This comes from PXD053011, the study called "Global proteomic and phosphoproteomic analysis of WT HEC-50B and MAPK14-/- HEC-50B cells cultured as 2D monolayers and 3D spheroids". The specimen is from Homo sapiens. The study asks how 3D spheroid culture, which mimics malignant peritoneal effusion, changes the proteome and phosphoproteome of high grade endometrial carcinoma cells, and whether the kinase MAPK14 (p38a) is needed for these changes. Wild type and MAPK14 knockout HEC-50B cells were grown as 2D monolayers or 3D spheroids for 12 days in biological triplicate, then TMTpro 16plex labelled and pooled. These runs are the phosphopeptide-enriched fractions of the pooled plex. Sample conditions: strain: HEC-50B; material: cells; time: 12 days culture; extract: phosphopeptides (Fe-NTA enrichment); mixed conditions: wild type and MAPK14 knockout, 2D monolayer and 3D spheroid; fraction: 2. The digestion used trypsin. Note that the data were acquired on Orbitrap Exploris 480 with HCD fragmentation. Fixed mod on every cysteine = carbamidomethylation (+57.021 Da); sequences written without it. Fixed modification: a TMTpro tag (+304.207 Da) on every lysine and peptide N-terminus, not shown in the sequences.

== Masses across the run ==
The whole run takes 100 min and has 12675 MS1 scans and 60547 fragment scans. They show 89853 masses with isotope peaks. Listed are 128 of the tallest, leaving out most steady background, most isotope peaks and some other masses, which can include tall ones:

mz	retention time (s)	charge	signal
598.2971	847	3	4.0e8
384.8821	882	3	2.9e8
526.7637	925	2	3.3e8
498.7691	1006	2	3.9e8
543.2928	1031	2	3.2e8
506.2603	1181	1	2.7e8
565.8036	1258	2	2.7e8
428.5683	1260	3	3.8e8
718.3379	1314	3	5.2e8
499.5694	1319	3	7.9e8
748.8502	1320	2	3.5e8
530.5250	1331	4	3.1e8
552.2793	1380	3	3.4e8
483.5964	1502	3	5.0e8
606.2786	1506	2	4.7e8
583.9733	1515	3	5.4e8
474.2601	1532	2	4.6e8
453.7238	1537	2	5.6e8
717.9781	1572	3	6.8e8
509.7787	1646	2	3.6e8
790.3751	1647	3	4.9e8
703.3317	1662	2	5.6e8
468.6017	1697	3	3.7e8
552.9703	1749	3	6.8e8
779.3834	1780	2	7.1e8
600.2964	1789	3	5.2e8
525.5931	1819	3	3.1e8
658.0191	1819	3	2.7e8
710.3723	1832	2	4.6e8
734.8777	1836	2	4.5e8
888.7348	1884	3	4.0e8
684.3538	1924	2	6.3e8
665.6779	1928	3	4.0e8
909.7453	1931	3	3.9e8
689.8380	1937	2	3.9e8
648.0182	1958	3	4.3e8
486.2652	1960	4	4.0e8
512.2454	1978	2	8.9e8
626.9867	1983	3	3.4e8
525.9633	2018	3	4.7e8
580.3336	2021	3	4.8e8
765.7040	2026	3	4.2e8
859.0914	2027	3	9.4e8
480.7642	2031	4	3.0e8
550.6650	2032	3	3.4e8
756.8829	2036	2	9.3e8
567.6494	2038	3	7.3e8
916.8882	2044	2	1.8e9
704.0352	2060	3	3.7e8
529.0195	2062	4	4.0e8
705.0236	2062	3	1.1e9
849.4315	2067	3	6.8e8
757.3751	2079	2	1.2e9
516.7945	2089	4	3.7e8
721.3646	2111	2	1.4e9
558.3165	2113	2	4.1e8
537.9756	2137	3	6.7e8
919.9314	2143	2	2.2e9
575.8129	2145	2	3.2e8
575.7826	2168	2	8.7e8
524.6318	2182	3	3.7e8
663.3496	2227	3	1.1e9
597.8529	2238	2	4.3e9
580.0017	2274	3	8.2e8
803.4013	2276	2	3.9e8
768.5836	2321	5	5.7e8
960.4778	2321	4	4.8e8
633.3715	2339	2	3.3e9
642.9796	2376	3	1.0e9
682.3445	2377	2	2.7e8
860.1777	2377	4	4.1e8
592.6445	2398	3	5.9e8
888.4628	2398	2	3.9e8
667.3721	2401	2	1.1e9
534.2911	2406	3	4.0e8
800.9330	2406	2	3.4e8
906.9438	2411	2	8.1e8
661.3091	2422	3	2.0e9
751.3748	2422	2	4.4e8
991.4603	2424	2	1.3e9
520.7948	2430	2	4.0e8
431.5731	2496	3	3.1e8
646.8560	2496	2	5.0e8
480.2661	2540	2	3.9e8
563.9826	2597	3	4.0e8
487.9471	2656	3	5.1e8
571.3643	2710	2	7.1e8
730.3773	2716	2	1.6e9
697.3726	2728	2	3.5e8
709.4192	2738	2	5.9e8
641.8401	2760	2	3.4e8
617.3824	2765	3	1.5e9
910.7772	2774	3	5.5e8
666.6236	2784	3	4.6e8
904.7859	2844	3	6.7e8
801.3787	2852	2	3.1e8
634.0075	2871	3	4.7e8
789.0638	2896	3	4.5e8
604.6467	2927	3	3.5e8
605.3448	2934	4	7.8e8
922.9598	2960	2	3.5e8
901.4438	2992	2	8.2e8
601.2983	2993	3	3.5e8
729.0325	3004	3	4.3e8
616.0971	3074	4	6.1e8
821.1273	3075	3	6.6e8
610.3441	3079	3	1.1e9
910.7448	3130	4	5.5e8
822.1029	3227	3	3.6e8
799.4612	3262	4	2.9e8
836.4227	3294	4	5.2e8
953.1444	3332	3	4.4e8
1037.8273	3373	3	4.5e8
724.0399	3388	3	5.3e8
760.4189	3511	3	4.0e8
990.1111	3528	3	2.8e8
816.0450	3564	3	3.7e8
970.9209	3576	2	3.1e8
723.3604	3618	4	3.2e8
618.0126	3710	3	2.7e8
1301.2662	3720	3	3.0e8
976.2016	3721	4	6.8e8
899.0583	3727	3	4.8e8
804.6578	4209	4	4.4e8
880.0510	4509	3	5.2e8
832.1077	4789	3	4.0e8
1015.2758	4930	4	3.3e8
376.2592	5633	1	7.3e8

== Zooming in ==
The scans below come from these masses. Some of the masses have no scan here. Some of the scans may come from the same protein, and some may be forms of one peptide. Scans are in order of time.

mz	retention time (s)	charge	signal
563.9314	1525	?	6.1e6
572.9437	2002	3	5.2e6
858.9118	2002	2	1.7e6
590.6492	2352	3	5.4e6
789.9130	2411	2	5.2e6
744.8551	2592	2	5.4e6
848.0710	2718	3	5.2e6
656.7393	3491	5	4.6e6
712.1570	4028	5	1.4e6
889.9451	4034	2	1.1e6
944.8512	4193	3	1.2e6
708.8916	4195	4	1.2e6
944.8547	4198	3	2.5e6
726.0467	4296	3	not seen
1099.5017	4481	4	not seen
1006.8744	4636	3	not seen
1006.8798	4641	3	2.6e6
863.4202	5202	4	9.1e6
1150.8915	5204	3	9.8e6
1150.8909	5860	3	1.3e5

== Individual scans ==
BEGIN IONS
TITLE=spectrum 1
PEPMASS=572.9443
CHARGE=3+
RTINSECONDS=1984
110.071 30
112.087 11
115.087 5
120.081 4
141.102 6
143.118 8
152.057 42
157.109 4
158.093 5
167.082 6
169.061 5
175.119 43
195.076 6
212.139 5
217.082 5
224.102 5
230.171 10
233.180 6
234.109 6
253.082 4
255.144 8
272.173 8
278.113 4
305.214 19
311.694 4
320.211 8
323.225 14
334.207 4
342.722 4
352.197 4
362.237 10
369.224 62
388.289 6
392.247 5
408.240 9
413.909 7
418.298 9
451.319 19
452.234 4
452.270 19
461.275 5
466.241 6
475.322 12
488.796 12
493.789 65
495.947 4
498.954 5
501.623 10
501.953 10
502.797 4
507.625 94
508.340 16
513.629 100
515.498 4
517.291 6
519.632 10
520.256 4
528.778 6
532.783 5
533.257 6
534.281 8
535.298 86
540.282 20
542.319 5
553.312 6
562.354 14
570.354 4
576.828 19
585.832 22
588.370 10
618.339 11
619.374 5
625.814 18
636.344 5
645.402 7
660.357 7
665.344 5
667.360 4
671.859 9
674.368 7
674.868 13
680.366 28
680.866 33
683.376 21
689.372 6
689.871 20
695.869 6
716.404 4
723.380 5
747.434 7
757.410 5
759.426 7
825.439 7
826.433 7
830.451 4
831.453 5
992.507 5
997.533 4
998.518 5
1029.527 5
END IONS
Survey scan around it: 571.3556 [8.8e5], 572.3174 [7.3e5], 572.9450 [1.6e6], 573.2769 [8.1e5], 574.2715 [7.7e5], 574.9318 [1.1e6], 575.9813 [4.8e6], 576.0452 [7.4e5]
Proposed peptide: GLSGQRT(+79.97)PS(+79.97)PPR [99%]
Source protein: Rootletin (CROCC, Q5TZA2)
Identified fragments:
112.087	immonium R-17
157.109	y1-18
158.093	y1-17
175.119	y1
255.144	y2-17
272.173	y2
305.214	tag ion
352.197	y3-17
362.237	b1
369.224	y3
452.270	b6^2
475.322	b2
493.789	b7-98^2
535.298	y5-98
540.282	parent-98^3
542.319	b8-98^2
562.354	b3
619.374	b4
625.814	b9-98^2
747.434	b5

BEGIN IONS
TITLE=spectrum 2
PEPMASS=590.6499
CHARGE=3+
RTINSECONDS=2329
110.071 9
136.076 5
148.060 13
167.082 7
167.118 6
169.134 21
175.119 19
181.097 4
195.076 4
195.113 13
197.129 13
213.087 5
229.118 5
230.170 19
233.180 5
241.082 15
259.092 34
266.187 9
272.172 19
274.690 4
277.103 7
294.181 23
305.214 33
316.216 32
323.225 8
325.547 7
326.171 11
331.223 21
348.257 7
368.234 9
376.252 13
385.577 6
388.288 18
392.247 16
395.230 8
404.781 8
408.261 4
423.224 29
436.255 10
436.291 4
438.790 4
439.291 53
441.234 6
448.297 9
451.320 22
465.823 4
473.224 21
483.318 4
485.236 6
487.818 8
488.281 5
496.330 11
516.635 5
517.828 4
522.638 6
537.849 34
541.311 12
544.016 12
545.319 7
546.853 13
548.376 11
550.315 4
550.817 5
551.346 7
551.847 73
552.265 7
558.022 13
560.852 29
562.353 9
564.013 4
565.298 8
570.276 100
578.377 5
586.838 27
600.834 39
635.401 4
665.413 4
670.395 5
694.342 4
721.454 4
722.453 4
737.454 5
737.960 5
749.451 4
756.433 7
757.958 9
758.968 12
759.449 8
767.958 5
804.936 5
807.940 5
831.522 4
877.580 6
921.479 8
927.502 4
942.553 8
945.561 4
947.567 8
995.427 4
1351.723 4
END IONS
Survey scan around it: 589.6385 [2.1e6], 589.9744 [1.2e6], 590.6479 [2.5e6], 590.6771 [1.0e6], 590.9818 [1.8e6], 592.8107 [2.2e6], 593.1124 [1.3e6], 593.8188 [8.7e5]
Proposed peptide: AKS(+79.97)PQPPVEE [99%]
Source protein: Heterogeneous nuclear ribonucleoprotein U (HNRNPU, Q00839)
Identified fragments:
148.060	y1
259.092	y2-18
277.103	y2
294.181	PPV internal
305.214	tag ion
326.171	PVE internal
348.257	a1
376.252	b1
404.781	b2^2
423.224	PPVE internal
439.291	b3-98^2
473.224	y4
487.818	b4-98^2
488.281	b3^2
551.847	b5-98^2
552.265	y5-18
570.276	y5
600.834	b5^2
877.580	b3-98

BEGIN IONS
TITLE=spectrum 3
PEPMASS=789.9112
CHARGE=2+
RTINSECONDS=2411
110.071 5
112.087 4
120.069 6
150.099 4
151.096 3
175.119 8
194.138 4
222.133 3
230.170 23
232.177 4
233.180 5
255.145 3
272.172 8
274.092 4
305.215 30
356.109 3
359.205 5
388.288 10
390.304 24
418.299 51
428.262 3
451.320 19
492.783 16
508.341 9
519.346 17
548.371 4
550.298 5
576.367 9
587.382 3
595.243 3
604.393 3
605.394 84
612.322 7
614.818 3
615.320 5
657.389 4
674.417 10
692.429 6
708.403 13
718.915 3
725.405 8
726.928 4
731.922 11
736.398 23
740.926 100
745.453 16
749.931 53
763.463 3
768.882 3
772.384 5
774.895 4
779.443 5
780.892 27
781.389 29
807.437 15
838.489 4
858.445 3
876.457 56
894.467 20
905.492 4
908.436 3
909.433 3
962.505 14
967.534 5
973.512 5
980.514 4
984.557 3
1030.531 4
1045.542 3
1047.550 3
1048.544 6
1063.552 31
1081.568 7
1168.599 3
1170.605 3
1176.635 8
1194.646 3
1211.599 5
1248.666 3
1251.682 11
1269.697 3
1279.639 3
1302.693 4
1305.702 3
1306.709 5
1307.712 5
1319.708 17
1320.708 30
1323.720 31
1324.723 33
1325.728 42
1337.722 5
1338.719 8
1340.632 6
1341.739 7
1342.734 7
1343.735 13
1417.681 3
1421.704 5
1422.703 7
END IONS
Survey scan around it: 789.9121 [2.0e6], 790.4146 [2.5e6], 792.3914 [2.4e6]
Proposed peptide: ITGCAS(+79.97)PGK [99%]
Source protein: T-complex protein 1 subunit delta (CCT4, P50991)
Identified fragments:
305.215	tag ion
390.304	a1
418.299	b1
451.320	y1
508.341	y2
519.346	b2
548.371	a3
576.367	b3
587.382	y3-18
605.394	y3
674.417	y4-98
708.403	a4
736.398	b4
740.926	parent-98^2
745.453	y5-98
779.443	a5
807.437	b5
876.457	b6-98
962.505	y7-98
973.512	b7-98
1030.531	b8-98
1063.552	y8-98

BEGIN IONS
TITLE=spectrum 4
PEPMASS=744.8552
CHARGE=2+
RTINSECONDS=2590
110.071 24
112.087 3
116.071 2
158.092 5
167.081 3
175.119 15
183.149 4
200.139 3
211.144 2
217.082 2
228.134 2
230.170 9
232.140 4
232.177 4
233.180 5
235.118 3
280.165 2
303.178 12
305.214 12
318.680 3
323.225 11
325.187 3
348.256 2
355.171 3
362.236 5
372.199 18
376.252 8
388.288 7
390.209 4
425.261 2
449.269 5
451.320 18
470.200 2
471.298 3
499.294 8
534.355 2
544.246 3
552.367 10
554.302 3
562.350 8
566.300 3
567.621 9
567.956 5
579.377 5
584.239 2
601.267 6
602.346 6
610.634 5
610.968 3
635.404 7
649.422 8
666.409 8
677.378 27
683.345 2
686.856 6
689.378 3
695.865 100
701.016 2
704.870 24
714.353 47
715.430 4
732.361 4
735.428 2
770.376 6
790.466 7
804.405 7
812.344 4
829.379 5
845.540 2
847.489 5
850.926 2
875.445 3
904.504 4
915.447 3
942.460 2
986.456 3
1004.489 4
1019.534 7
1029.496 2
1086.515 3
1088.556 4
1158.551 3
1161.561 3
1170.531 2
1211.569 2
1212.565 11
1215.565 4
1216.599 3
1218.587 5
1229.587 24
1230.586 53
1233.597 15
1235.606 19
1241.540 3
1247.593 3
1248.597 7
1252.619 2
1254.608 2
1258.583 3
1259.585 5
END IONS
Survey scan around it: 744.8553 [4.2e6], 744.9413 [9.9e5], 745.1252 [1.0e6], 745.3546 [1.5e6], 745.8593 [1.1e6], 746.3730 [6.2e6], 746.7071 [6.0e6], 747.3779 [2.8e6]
Proposed peptide: GSLDLGGDS(+79.97)AGR [99%]
Source protein: Heterogeneous nuclear ribonucleoprotein U (HNRNPU, Q00839)
Identified fragments:
112.087	immonium R-17
158.092	y1-17
175.119	y1
228.134	LGG internal
232.140	y2
303.178	y3
305.214	tag ion
362.236	b1
372.199	y4-98
449.269	b2
534.355	a3
544.246	y6-98
562.350	b3
601.267	y7-98
677.378	b4
695.865	parent-98^2
714.353	y8-98
790.466	b5
829.379	y9-98
847.489	b6
904.504	b7
942.460	y10-98
1019.534	b8
1029.496	y11-98
1088.556	b9-98

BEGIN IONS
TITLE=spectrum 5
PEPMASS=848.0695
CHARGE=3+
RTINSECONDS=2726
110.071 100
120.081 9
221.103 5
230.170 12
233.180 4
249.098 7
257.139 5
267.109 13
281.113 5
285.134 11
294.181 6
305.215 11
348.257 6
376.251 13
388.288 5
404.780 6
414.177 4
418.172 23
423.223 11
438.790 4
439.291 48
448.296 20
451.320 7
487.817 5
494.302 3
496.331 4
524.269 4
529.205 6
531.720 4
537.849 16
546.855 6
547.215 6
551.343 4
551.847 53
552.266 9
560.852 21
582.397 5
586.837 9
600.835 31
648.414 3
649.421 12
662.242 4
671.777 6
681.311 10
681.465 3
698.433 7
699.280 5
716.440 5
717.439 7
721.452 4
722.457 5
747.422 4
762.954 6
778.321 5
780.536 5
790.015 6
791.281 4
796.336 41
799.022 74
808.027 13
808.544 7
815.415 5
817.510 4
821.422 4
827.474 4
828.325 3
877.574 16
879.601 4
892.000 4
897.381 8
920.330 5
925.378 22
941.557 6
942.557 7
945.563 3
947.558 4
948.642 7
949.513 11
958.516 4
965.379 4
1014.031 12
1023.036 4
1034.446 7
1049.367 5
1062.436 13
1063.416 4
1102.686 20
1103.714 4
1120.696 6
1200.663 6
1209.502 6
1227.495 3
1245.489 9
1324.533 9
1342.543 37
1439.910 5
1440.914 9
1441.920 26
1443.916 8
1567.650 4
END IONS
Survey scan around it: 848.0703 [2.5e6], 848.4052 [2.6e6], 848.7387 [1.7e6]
Compared with scan 2, this peptide measures about 772.26 Da heavier. Recurring here: that scan's b1, b2^2 and b5^2. Moved by the same mass: that scan's y1 to 920.330 (y7 here), y2 to 1049.367 (y8 here), y4 to 1245.489 (y10 here), y5 to 1342.543 (y11 here).
Proposed peptide: AKS(+79.97)PQPPVEEEDEHFD [99%]
Source protein: Heterogeneous nuclear ribonucleoprotein U (HNRNPU, Q00839)
Identified fragments:
110.071	immonium H
120.081	immonium F
249.098	EH-18 internal
257.139	HF-28 internal
267.109	EH internal
281.113	y2
285.134	HF internal
294.181	PPV internal
305.215	tag ion
348.257	a1
376.251	b1
404.780	b2^2
414.177	EHF internal
418.172	y3
423.223	PPVE internal
439.291	b3-98^2
487.817	b4-98^2
529.205	y4-18
547.215	y4
551.847	b5-98^2
552.266	PPVEE internal
600.835	b5^2
662.242	y5
671.777	y11^2
681.311	PPVEEE internal
698.433	b8-98^2
699.280	PVEEED internal
747.422	b8^2
762.954	b9-98^2
791.281	y6
815.415	parent-98^3
827.474	b10-98^2
877.574	b3-98
892.000	b11-98^2
920.330	y7
947.558	a3
949.513	b12-98^2
958.516	b3-17
1014.031	b13-98^2
1049.367	y8
1102.686	b5-98
1200.663	b5
1245.489	y10
1324.533	y11-18
1342.543	y11
1567.650	y13

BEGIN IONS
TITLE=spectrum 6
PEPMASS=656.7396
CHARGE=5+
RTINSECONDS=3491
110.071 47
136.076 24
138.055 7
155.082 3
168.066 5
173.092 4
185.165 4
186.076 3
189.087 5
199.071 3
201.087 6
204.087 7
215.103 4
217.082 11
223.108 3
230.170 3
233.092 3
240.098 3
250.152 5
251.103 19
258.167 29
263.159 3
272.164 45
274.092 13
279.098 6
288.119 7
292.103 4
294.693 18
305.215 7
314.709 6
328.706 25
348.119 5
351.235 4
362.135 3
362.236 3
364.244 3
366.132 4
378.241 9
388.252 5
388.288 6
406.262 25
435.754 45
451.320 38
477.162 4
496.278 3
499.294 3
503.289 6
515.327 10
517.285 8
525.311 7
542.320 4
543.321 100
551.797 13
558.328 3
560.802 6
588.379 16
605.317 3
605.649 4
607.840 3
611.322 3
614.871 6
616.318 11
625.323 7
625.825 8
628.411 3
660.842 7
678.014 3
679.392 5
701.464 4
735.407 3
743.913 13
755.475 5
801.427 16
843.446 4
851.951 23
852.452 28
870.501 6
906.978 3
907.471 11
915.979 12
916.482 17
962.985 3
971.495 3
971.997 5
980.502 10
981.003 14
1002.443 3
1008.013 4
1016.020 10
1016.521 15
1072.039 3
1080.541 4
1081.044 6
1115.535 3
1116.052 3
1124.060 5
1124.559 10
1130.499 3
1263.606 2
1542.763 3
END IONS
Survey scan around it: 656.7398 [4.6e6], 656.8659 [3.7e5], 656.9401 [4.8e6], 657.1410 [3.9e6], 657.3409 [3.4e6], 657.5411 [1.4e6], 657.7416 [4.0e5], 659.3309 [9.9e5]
Proposed peptide: THIVDYSEAEQTDEELREEIHK [99%]
Source protein: Mitochondrial Rho GTPase 2 (RHOT2, Q8IXI1)
Identified fragments:
110.071	immonium H
136.076	immonium Y
173.092	EA-28 internal
189.087	SE-28 internal
199.071	SE-18 internal
201.087	EA internal
215.103	VD internal
217.082	SE internal
223.108	YS-28 internal
233.092	YS-18 internal
251.103	YS internal
263.159	b2-18^2
272.164	b2^2
279.098	DY internal
288.119	SEA internal
294.693	y2^2
305.215	tag ion
328.706	b3^2
348.119	DYS-18 internal
351.235	y3^2
366.132	DYS internal
378.241	b4^2
406.262	b1
435.754	b5^2
451.320	y1
496.278	y9^3
515.327	a2
517.285	b6^2
525.311	b2-18
543.321	b2
551.797	b7-18^2
558.328	y6^2
560.802	b7^2
588.379	y2
614.871	y7^2
616.318	b8-18^2
625.323	b8^2
625.825	b8^2 iso1
628.411	a3
660.842	b9^2
679.392	y8^2
701.464	y3
735.407	y9-17^2
743.913	y9^2
755.475	b4
801.427	y10^2
851.951	y11^2
852.452	y11^2 iso1
870.501	b5
906.978	y12-18^2
907.471	y12-17^2
915.979	y12^2
916.482	y12^2 iso1
971.495	y13-18^2
971.997	y13-18^2 iso1
980.502	y13^2
981.003	y13^2 iso1
1016.020	y14^2
1016.521	y14^2 iso1
1080.541	y15^2
1081.044	y15^2 iso1
1115.535	y16-17^2
1124.060	y16^2
1124.559	y16^2 iso1

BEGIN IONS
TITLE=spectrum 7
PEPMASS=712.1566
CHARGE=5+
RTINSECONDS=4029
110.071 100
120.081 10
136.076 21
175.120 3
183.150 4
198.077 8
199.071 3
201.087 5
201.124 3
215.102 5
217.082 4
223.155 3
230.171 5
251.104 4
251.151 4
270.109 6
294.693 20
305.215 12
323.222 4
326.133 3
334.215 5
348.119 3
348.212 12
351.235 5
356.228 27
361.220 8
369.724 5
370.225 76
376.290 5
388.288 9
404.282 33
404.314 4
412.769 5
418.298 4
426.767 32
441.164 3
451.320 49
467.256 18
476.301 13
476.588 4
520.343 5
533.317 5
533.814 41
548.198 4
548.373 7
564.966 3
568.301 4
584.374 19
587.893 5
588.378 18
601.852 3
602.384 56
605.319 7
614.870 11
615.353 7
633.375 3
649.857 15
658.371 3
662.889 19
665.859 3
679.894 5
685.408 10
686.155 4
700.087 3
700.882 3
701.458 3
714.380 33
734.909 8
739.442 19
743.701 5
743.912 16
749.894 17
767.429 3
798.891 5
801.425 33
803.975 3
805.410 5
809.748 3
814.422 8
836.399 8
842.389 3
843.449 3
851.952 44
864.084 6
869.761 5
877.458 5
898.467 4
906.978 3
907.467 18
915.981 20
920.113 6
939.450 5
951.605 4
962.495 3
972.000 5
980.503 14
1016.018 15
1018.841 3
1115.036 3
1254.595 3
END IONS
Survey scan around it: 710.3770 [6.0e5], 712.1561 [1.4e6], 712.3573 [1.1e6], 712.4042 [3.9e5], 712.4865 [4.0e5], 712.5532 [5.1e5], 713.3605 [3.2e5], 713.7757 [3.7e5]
Proposed peptide: VPTHIVDYS(+79.97)EAEQTDEELREEIHK at M+1 [99%]
Source protein: Mitochondrial Rho GTPase 2 (RHOT2, Q8IXI1)
Identified fragments:
110.071	immonium H
136.076	immonium Y
199.071	TD-18 internal
201.087	EA internal
215.102	VD internal
217.082	TD internal
223.155	HI-28 internal
251.151	HI internal
294.693	y2^2
305.215	tag ion
351.235	y3^2
361.220	b4-18^2
370.225	b4^2
376.290	a1
404.282	b1
426.767	b5^2
451.320	y1
476.301	b6^2
533.814	b7^2
568.301	y11^3
584.374	b3-18
588.378	y2
602.384	b3
614.870	y7^2
649.857	b9-98^2
701.458	y3
714.380	b10-98^2
734.909	y9-18^2
739.442	b4
743.912	y9^2
749.894	b11-98^2
798.891	b11^2
801.425	y10^2
814.422	b12-98^2
851.952	y11^2
906.978	y12-18^2
907.467	y12-17^2
915.981	y12^2
980.503	y13^2
1016.018	y14^2

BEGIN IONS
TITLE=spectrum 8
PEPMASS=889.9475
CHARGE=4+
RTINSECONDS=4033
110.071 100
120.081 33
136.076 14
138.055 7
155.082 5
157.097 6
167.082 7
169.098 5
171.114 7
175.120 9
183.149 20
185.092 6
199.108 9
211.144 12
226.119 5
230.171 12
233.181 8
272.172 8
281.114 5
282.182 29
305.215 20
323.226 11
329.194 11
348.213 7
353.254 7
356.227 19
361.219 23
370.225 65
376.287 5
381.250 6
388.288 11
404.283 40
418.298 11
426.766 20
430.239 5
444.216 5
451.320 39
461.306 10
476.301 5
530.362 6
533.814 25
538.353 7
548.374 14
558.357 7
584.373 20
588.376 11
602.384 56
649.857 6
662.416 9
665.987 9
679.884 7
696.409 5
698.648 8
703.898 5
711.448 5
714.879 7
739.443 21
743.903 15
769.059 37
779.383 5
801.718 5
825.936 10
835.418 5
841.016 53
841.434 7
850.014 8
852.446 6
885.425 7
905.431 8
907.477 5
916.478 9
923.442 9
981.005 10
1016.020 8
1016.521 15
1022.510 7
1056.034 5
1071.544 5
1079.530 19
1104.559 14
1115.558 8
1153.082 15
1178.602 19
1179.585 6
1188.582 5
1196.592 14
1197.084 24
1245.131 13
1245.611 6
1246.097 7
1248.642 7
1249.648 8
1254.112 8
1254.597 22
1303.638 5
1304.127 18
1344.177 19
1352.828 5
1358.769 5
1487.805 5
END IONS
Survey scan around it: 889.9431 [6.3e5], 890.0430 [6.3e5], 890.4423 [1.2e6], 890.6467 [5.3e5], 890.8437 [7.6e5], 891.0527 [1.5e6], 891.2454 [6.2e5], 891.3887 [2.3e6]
Proposed peptide: VPTHIVDYS(+79.97)EAEQTDEELREEIHK at M+1 [85%]
Source protein: Mitochondrial Rho GTPase 2 (RHOT2, Q8IXI1)
Identified fragments:
110.071	immonium H
136.076	immonium Y
305.215	tag ion
361.219	b4-18^2
370.225	b4^2
376.287	a1
404.283	b1
426.766	b5^2
451.320	y1
476.301	b6^2
533.814	b7^2
584.373	b3-18
588.376	y2
602.384	b3
649.857	b9-98^2
711.448	a4
739.443	b4
1016.020	y14^2
1016.521	y14^2 iso1
1071.544	y15-18^2
1196.592	y17-98^2
1197.084	y17-98^2 iso1
1303.638	y19-98^2

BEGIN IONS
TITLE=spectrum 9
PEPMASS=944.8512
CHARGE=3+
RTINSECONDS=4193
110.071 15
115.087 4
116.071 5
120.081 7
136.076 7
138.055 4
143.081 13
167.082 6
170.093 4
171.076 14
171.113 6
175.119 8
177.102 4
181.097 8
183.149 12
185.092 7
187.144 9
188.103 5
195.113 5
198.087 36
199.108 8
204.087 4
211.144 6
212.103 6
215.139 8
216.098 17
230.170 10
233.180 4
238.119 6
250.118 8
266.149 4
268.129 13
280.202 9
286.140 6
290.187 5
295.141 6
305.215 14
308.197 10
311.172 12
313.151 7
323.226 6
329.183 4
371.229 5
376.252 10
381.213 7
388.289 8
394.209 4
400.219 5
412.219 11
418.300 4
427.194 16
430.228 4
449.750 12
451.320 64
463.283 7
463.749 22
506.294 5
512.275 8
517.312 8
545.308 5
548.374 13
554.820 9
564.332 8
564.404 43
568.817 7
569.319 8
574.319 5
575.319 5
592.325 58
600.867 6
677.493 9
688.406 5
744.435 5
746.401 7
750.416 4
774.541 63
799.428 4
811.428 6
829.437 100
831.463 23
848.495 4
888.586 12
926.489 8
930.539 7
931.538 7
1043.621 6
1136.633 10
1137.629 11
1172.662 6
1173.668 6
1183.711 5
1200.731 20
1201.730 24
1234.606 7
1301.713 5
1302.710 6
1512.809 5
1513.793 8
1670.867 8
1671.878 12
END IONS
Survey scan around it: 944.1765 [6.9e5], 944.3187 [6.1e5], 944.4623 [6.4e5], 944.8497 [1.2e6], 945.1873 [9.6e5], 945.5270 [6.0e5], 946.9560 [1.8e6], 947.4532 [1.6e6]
Proposed peptide: ASEPGT(+79.97)PPLPTSLPSQNPILK [99%]
Source protein: Serrate RNA effector molecule homolog (SRRT, Q9BXP5)
Identified fragments:
268.129	PTS-18 internal
286.140	PTS internal
295.141	PSQ-18 internal
305.215	tag ion
308.197	PPL internal
313.151	PSQ internal
376.252	b1
427.194	PSQN internal
451.320	y1
463.283	b2
506.294	PPLPT internal
564.332	a3
564.404	y2
574.319	b3-18
592.325	b3
600.867	y8^2
677.493	y3
746.401	b5
774.541	y4
829.437	b6-98
888.586	y5
926.489	b7-98
1136.633	b9-98
1137.629	b9-98 iso1
1183.711	y8-17
1200.731	y8
1201.730	y8 iso1
1234.606	b9

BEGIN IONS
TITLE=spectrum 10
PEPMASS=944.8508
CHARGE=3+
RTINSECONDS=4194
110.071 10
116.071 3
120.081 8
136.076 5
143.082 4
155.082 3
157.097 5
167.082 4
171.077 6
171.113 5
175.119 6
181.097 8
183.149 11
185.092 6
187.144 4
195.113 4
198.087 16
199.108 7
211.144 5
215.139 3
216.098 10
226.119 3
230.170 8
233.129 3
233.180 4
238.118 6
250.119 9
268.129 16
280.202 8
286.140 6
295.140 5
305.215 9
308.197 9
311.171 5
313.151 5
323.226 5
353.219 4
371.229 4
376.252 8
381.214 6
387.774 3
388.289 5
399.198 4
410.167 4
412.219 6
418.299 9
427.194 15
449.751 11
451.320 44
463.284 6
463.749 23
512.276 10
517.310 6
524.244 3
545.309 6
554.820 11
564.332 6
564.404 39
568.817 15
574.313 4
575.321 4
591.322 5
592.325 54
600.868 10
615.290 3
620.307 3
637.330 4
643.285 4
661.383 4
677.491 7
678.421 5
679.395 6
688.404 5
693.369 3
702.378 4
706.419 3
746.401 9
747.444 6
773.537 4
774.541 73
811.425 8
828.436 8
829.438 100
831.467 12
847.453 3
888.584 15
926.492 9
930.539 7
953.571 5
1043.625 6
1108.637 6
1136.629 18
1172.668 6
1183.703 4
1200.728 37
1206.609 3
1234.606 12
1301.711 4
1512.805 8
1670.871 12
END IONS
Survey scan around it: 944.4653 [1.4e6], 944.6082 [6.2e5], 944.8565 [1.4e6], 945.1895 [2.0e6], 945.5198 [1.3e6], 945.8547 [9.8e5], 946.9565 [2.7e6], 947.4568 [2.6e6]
Same precursor as scan 9 and at about the same time. Shared peaks include scan 9's b9, y1, y2, y3, y4, y5, y8 and y8^2.
Proposed peptide: ASEPGT(+79.97)PPLPTSLPSQNPILK [99%]
Source protein: Serrate RNA effector molecule homolog (SRRT, Q9BXP5)
Identified fragments:
155.082	PG internal
157.097	PS-28 internal
167.082	PS-18 internal
171.113	PT-28 internal
181.097	PT-18 internal
183.149	PL-28 internal
185.092	PS internal
195.113	PP internal
198.087	SQ-18 internal
199.108	PT internal
211.144	PL internal
216.098	SQ internal
268.129	PTS-18 internal
286.140	PTS internal
295.140	PSQ-18 internal
305.215	tag ion
308.197	PPL internal
313.151	PSQ internal
376.252	b1
387.774	y4^2
427.194	PSQN internal
451.320	y1
463.284	b2
524.244	PSQNP internal
564.332	a3
564.404	y2
574.313	b3-18
592.325	b3
600.868	y8^2
637.330	PSQNPI internal
643.285	PGT(+79.97)PPL internal
677.491	y3
746.401	b5
774.541	y4
829.438	b6-98
888.584	y5
926.492	b7-98
953.571	y15^2
1136.629	b9-98
1183.703	y8-17
1200.728	y8
1206.609	a9
1234.606	b9

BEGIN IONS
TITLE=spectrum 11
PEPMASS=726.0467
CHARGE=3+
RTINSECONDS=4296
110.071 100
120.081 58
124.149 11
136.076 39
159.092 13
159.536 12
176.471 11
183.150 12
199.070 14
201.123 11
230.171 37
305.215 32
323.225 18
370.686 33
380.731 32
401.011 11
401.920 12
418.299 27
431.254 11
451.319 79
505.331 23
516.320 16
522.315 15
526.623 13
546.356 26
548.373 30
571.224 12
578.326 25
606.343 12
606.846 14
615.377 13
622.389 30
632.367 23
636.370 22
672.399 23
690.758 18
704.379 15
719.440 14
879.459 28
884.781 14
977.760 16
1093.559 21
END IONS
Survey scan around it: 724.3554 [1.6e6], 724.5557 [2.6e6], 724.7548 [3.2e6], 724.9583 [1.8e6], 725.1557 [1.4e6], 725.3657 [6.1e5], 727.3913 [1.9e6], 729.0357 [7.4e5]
Proposed peptide: none found

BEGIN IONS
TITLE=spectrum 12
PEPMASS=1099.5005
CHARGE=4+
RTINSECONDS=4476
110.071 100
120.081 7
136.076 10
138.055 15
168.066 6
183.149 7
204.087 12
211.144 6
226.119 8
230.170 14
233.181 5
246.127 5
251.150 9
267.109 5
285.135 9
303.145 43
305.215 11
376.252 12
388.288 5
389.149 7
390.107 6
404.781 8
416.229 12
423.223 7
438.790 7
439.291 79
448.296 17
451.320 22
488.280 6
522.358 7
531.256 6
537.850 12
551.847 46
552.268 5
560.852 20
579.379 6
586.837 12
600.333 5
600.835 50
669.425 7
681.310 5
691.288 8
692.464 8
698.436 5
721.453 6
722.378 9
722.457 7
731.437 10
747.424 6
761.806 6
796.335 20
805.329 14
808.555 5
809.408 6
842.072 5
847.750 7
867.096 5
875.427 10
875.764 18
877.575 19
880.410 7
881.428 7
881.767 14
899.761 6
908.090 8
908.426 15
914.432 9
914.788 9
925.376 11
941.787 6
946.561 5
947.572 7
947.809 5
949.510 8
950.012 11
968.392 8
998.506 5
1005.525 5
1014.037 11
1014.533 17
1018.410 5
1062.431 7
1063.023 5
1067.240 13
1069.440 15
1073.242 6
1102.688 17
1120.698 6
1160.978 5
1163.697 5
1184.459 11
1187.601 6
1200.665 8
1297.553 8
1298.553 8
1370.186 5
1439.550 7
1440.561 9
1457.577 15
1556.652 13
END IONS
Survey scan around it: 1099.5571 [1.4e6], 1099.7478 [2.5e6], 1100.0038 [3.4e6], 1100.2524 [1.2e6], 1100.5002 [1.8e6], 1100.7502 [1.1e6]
Compared with scan 5, the neutral mass is about 1852.79 Da heavier. Shared peaks include scan 5's b1, b2^2, b5, b5^2 and b8^2.
Proposed peptide: AKS(+79.97)PQPPVEEEDEHFDDTVVCLDTYNCDLHF [99%]
Source protein: Heterogeneous nuclear ribonucleoprotein U (HNRNPU, Q00839)
Identified fragments:
110.071	immonium H
120.081	immonium F
136.076	immonium Y
226.119	PQ internal
251.150	LH internal
267.109	EH internal
285.135	y2-18
303.145	y2
305.215	tag ion
376.252	b1
389.149	CLD internal
390.107	NCD internal
404.781	b2^2
416.229	y3
423.223	PPVE internal
439.291	b3-98^2
488.280	b3^2
531.256	y4
551.847	b5-98^2
552.268	PPVEE internal
600.835	b5^2
681.310	PPVEEE internal
691.288	y5
698.436	b8-98^2
747.424	b8^2
805.329	y6
808.555	b2
842.072	b16^3
877.575	b3-98
880.410	b17^3
949.510	b12-98^2
950.012	b12-98^2 iso1
968.392	y7
998.506	b12^2
1014.037	b13-98^2
1014.533	b13-98^2 iso1
1063.023	b13^2
1069.440	y8
1102.688	b5-98
1184.459	y9
1200.665	b5
1297.553	y10
1298.553	y10 iso1
1440.561	y11-17
1457.577	y11
1556.652	y12

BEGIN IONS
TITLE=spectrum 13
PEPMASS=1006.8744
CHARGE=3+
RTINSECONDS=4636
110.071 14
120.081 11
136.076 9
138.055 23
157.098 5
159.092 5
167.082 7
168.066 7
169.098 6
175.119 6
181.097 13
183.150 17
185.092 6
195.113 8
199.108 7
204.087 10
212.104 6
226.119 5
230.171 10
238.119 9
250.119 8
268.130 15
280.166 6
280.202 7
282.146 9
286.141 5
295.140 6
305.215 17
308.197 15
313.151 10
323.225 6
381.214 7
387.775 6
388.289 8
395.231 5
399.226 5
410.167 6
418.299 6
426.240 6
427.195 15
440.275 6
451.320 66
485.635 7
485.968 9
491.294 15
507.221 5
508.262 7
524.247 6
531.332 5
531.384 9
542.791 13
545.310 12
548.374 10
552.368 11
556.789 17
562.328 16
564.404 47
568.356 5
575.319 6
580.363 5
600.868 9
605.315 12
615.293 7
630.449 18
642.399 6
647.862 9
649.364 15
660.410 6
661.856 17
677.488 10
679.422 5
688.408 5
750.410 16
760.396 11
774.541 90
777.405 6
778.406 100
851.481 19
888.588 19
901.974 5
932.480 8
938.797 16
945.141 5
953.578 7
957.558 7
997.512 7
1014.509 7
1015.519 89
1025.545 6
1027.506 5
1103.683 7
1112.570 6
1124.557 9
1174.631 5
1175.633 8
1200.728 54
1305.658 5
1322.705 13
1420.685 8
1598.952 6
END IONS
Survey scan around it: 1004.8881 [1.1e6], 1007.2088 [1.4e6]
Compared with scan 9, the neutral mass is about 186.07 Da heavier. The peaks in common include scan 9's y1, y2, y3, y4, y5, y8 and y8^2. Shifted by that mass: scan 9's b1 to 562.328 (b2 here), b2 to 649.364 (b3 here), b3 to 778.406 (b4 here), b5 to 932.480 (b6 here), b9 to 1420.685 (b10 here).
Proposed peptide: WASEPGT(+79.97)PPLPTSLPSQNPILK [99%]
Source protein: Serrate RNA effector molecule homolog (SRRT, Q9BXP5)
Identified fragments:
157.098	PS-28 internal
159.092	immonium W
167.082	PS-18 internal
181.097	PT-18 internal
185.092	PS internal
195.113	PP internal
199.108	PT internal
212.104	NP internal
268.130	PTS-18 internal
286.141	PTS internal
295.140	PSQ-18 internal
305.215	tag ion
308.197	PPL internal
313.151	PSQ internal
387.775	y4^2
399.226	LPTS internal
427.195	PSQN internal
451.320	y1
491.294	b1
524.247	PSQNP internal
562.328	b2
564.404	y2
600.868	y8^2
649.364	b3
677.488	y3
750.410	a4
760.396	b4-18
774.541	y4
778.406	b4
888.588	y5
932.480	b6
953.578	y15^2
1015.519	b7-98
1103.683	y7
1112.570	b8-98
1200.728	y8
1322.705	b10-98
1420.685	b10
1598.952	y12

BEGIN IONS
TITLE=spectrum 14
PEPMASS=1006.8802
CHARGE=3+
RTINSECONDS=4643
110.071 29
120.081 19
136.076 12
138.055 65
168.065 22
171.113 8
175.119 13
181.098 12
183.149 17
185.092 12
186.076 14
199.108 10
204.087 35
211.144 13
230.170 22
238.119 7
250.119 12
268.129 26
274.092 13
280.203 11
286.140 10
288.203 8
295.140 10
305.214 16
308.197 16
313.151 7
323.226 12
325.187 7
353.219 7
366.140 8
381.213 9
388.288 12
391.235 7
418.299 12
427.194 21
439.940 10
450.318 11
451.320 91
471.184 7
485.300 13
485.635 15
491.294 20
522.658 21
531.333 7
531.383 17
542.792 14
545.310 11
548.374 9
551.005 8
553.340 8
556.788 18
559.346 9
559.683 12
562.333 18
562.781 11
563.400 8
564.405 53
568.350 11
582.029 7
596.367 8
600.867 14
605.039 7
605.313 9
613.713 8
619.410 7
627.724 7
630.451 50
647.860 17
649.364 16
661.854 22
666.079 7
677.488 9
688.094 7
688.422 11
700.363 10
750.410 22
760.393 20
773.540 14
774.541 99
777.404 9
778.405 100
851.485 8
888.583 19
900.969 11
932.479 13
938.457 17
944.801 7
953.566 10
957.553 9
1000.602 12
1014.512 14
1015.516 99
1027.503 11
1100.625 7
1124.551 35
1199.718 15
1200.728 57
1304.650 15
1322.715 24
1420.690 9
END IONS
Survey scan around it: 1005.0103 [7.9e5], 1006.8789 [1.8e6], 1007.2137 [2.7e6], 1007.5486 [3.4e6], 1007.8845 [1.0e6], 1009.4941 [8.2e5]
The same precursor as scan 13 and at about the same time. Recurring here: scan 13's y1, y2, y3, y4, y5, y8, y8^2 and y15^2.
Proposed peptide: WASEPGT(+79.97)PPLPTSLPSQNPILK [99%]
Source protein: Serrate RNA effector molecule homolog (SRRT, Q9BXP5)
Identified fragments:
268.129	PTS-18 internal
286.140	PTS internal
295.140	PSQ-18 internal
305.214	tag ion
308.197	PPL internal
313.151	PSQ internal
325.187	NPI internal
427.194	PSQN internal
451.320	y1
491.294	b1
562.333	b2
564.405	y2
600.867	y8^2
649.364	b3
677.488	y3
750.410	a4
760.393	b4-18
774.541	y4
778.405	b4
888.583	y5
932.479	b6
953.566	y15^2
1015.516	b7-98
1200.728	y8
1322.715	b10-98
1420.690	b10

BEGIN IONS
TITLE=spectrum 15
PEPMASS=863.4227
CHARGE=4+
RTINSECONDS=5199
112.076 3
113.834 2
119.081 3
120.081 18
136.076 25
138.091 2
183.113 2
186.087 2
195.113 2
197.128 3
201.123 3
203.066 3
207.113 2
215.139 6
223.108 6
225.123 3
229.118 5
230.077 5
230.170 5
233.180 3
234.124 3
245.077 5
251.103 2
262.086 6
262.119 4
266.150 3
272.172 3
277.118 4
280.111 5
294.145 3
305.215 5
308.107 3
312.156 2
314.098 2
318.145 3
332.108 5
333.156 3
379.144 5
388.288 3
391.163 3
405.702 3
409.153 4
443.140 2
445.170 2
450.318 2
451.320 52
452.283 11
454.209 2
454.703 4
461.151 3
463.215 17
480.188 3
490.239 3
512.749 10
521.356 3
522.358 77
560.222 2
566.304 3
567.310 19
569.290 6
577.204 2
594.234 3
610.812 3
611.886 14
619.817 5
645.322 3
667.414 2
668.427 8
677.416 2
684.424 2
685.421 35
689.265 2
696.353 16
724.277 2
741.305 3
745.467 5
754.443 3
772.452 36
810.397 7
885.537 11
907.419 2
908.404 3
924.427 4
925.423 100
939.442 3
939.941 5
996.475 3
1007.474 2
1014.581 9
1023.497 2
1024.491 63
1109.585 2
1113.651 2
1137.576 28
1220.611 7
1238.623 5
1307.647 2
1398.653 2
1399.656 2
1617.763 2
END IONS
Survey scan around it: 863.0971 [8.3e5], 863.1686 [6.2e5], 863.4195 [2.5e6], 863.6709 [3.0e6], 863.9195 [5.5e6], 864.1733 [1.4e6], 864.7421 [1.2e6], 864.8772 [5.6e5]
Proposed peptide: FDENDVITCFANFESDEVELSYAK [99%]
Source protein: Heterogeneous nuclear ribonucleoprotein U (HNRNPU, Q00839)
Identified fragments:
120.081	immonium F
136.076	immonium Y
183.113	LS-18 internal
186.087	AN internal
197.128	IT-18 internal
201.123	LS internal
203.066	SD internal
215.139	IT internal
223.108	SY-28 internal
229.118	EV internal
230.077	ND internal
234.124	NF-28 internal
245.077	DE internal
251.103	SY internal
262.086	TC internal
262.119	NF internal
277.118	FE internal
280.111	CF-28 internal
305.215	tag ion
308.107	CF internal
314.098	ESD-18 internal
332.108	ESD internal
333.156	FAN internal
379.144	CFA internal
391.163	NFE internal
409.153	TCF internal
451.320	y1
452.283	b1
461.151	ESDE internal
480.188	TCFA internal
522.358	y2
567.310	b2
667.414	y3-18
685.421	y3
696.353	b3
754.443	y4-18
772.452	y4
810.397	b4
885.537	y5
907.419	b5-18
908.404	b5-17
925.423	b5
1007.474	b6-17
1014.581	y6
1024.491	b6
1109.585	a7
1113.651	y7
1137.576	b7
1220.611	b8-18
1238.623	b8
1398.653	b9
1399.656	b9 iso1

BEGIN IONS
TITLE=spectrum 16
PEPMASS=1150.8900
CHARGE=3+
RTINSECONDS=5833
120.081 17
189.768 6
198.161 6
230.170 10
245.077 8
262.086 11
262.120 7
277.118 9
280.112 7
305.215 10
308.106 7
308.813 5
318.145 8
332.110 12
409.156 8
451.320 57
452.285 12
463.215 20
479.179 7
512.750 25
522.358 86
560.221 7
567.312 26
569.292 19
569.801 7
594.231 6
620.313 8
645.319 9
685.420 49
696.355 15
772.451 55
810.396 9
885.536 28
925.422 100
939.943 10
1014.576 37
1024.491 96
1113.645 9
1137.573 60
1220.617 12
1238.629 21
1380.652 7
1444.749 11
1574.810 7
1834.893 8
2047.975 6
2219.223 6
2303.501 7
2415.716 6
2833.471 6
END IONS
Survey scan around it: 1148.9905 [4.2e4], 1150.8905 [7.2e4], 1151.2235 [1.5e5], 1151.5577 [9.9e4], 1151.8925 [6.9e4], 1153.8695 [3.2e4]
The same neutral mass as scan 15, in a different charge state, but 11 min later. Recurring here: scan 15's b8, y1, y2, y3, y4, y5, y6 and y7.
Proposed peptide: FDENDVITCFANFESDEVELSYAK [99%]
Source protein: Heterogeneous nuclear ribonucleoprotein U (HNRNPU, Q00839)
Identified fragments:
120.081	immonium F
245.077	DE internal
262.086	TC internal
262.120	NF internal
277.118	FE internal
280.112	CF-28 internal
305.215	tag ion
308.106	CF internal
332.110	ESD internal
409.156	TCF internal
451.320	y1
452.285	b1
479.179	FESD internal
522.358	y2
567.312	b2
685.420	y3
696.355	b3
772.451	y4
810.396	b4
885.536	y5
925.422	b5
1014.576	y6
1024.491	b6
1113.645	y7
1137.573	b7
1220.617	b8-18
1238.629	b8
1380.652	b9-18
1444.749	y10
1834.893	y13

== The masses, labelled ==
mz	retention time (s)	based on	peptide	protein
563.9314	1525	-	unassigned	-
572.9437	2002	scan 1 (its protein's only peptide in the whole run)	GLSGQRT(+79.97)PS(+79.97)PPR	CROCC (rests on one peptide)
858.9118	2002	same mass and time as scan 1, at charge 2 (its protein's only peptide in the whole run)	GLSGQRT(+79.97)PS(+79.97)PPR	CROCC (rests on one peptide)
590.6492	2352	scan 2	AKS(+79.97)PQPPVEE	HNRNPU
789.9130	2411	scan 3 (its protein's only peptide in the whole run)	ITGCAS(+79.97)PGK	CCT4 (rests on one peptide)
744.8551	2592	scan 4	GSLDLGGDS(+79.97)AGR	HNRNPU
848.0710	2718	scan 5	AKS(+79.97)PQPPVEEEDEHFD	HNRNPU
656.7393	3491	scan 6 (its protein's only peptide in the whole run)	THIVDYSEAEQTDEELREEIHK	RHOT2 (rests on one peptide)
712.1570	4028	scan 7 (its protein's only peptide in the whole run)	VPTHIVDYS(+79.97)EAEQTDEELREEIHK at M+1	RHOT2 (rests on one peptide)
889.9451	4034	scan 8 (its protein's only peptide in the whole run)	VPTHIVDYS(+79.97)EAEQTDEELREEIHK at M+1	RHOT2 (rests on one peptide)
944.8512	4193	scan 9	ASEPGT(+79.97)PPLPTSLPSQNPILK	SRRT
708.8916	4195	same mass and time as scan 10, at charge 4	ASEPGT(+79.97)PPLPTSLPSQNPILK	SRRT
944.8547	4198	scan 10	ASEPGT(+79.97)PPLPTSLPSQNPILK	SRRT
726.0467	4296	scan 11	unassigned	-
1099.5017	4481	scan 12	AKS(+79.97)PQPPVEEEDEHFDDTVVCLDTYNCDLHF	HNRNPU
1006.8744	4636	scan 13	WASEPGT(+79.97)PPLPTSLPSQNPILK	SRRT
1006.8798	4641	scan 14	WASEPGT(+79.97)PPLPTSLPSQNPILK	SRRT
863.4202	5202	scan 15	FDENDVITCFANFESDEVELSYAK	HNRNPU
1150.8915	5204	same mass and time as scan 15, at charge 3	FDENDVITCFANFESDEVELSYAK	HNRNPU
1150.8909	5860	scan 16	FDENDVITCFANFESDEVELSYAK	HNRNPU

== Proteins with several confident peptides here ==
- Scans 2, 4, 5, 12, 15 and 16: 5 peptides of Heterogeneous nuclear ribonucleoprotein U (HNRNPU, Q00839). These scans cover residues 58-69, 269-299 and 400-423 of its 825 residues.
- Scans 6, 7 and 8: 2 peptides of Mitochondrial Rho GTPase 2 (RHOT2, Q8IXI1). These scans cover residues 51-74 of its 618 residues.
- Scans 9, 10, 13 and 14: 2 peptides of Serrate RNA effector molecule homolog (SRRT, Q9BXP5). These scans cover residues 538-559 of its 876 residues.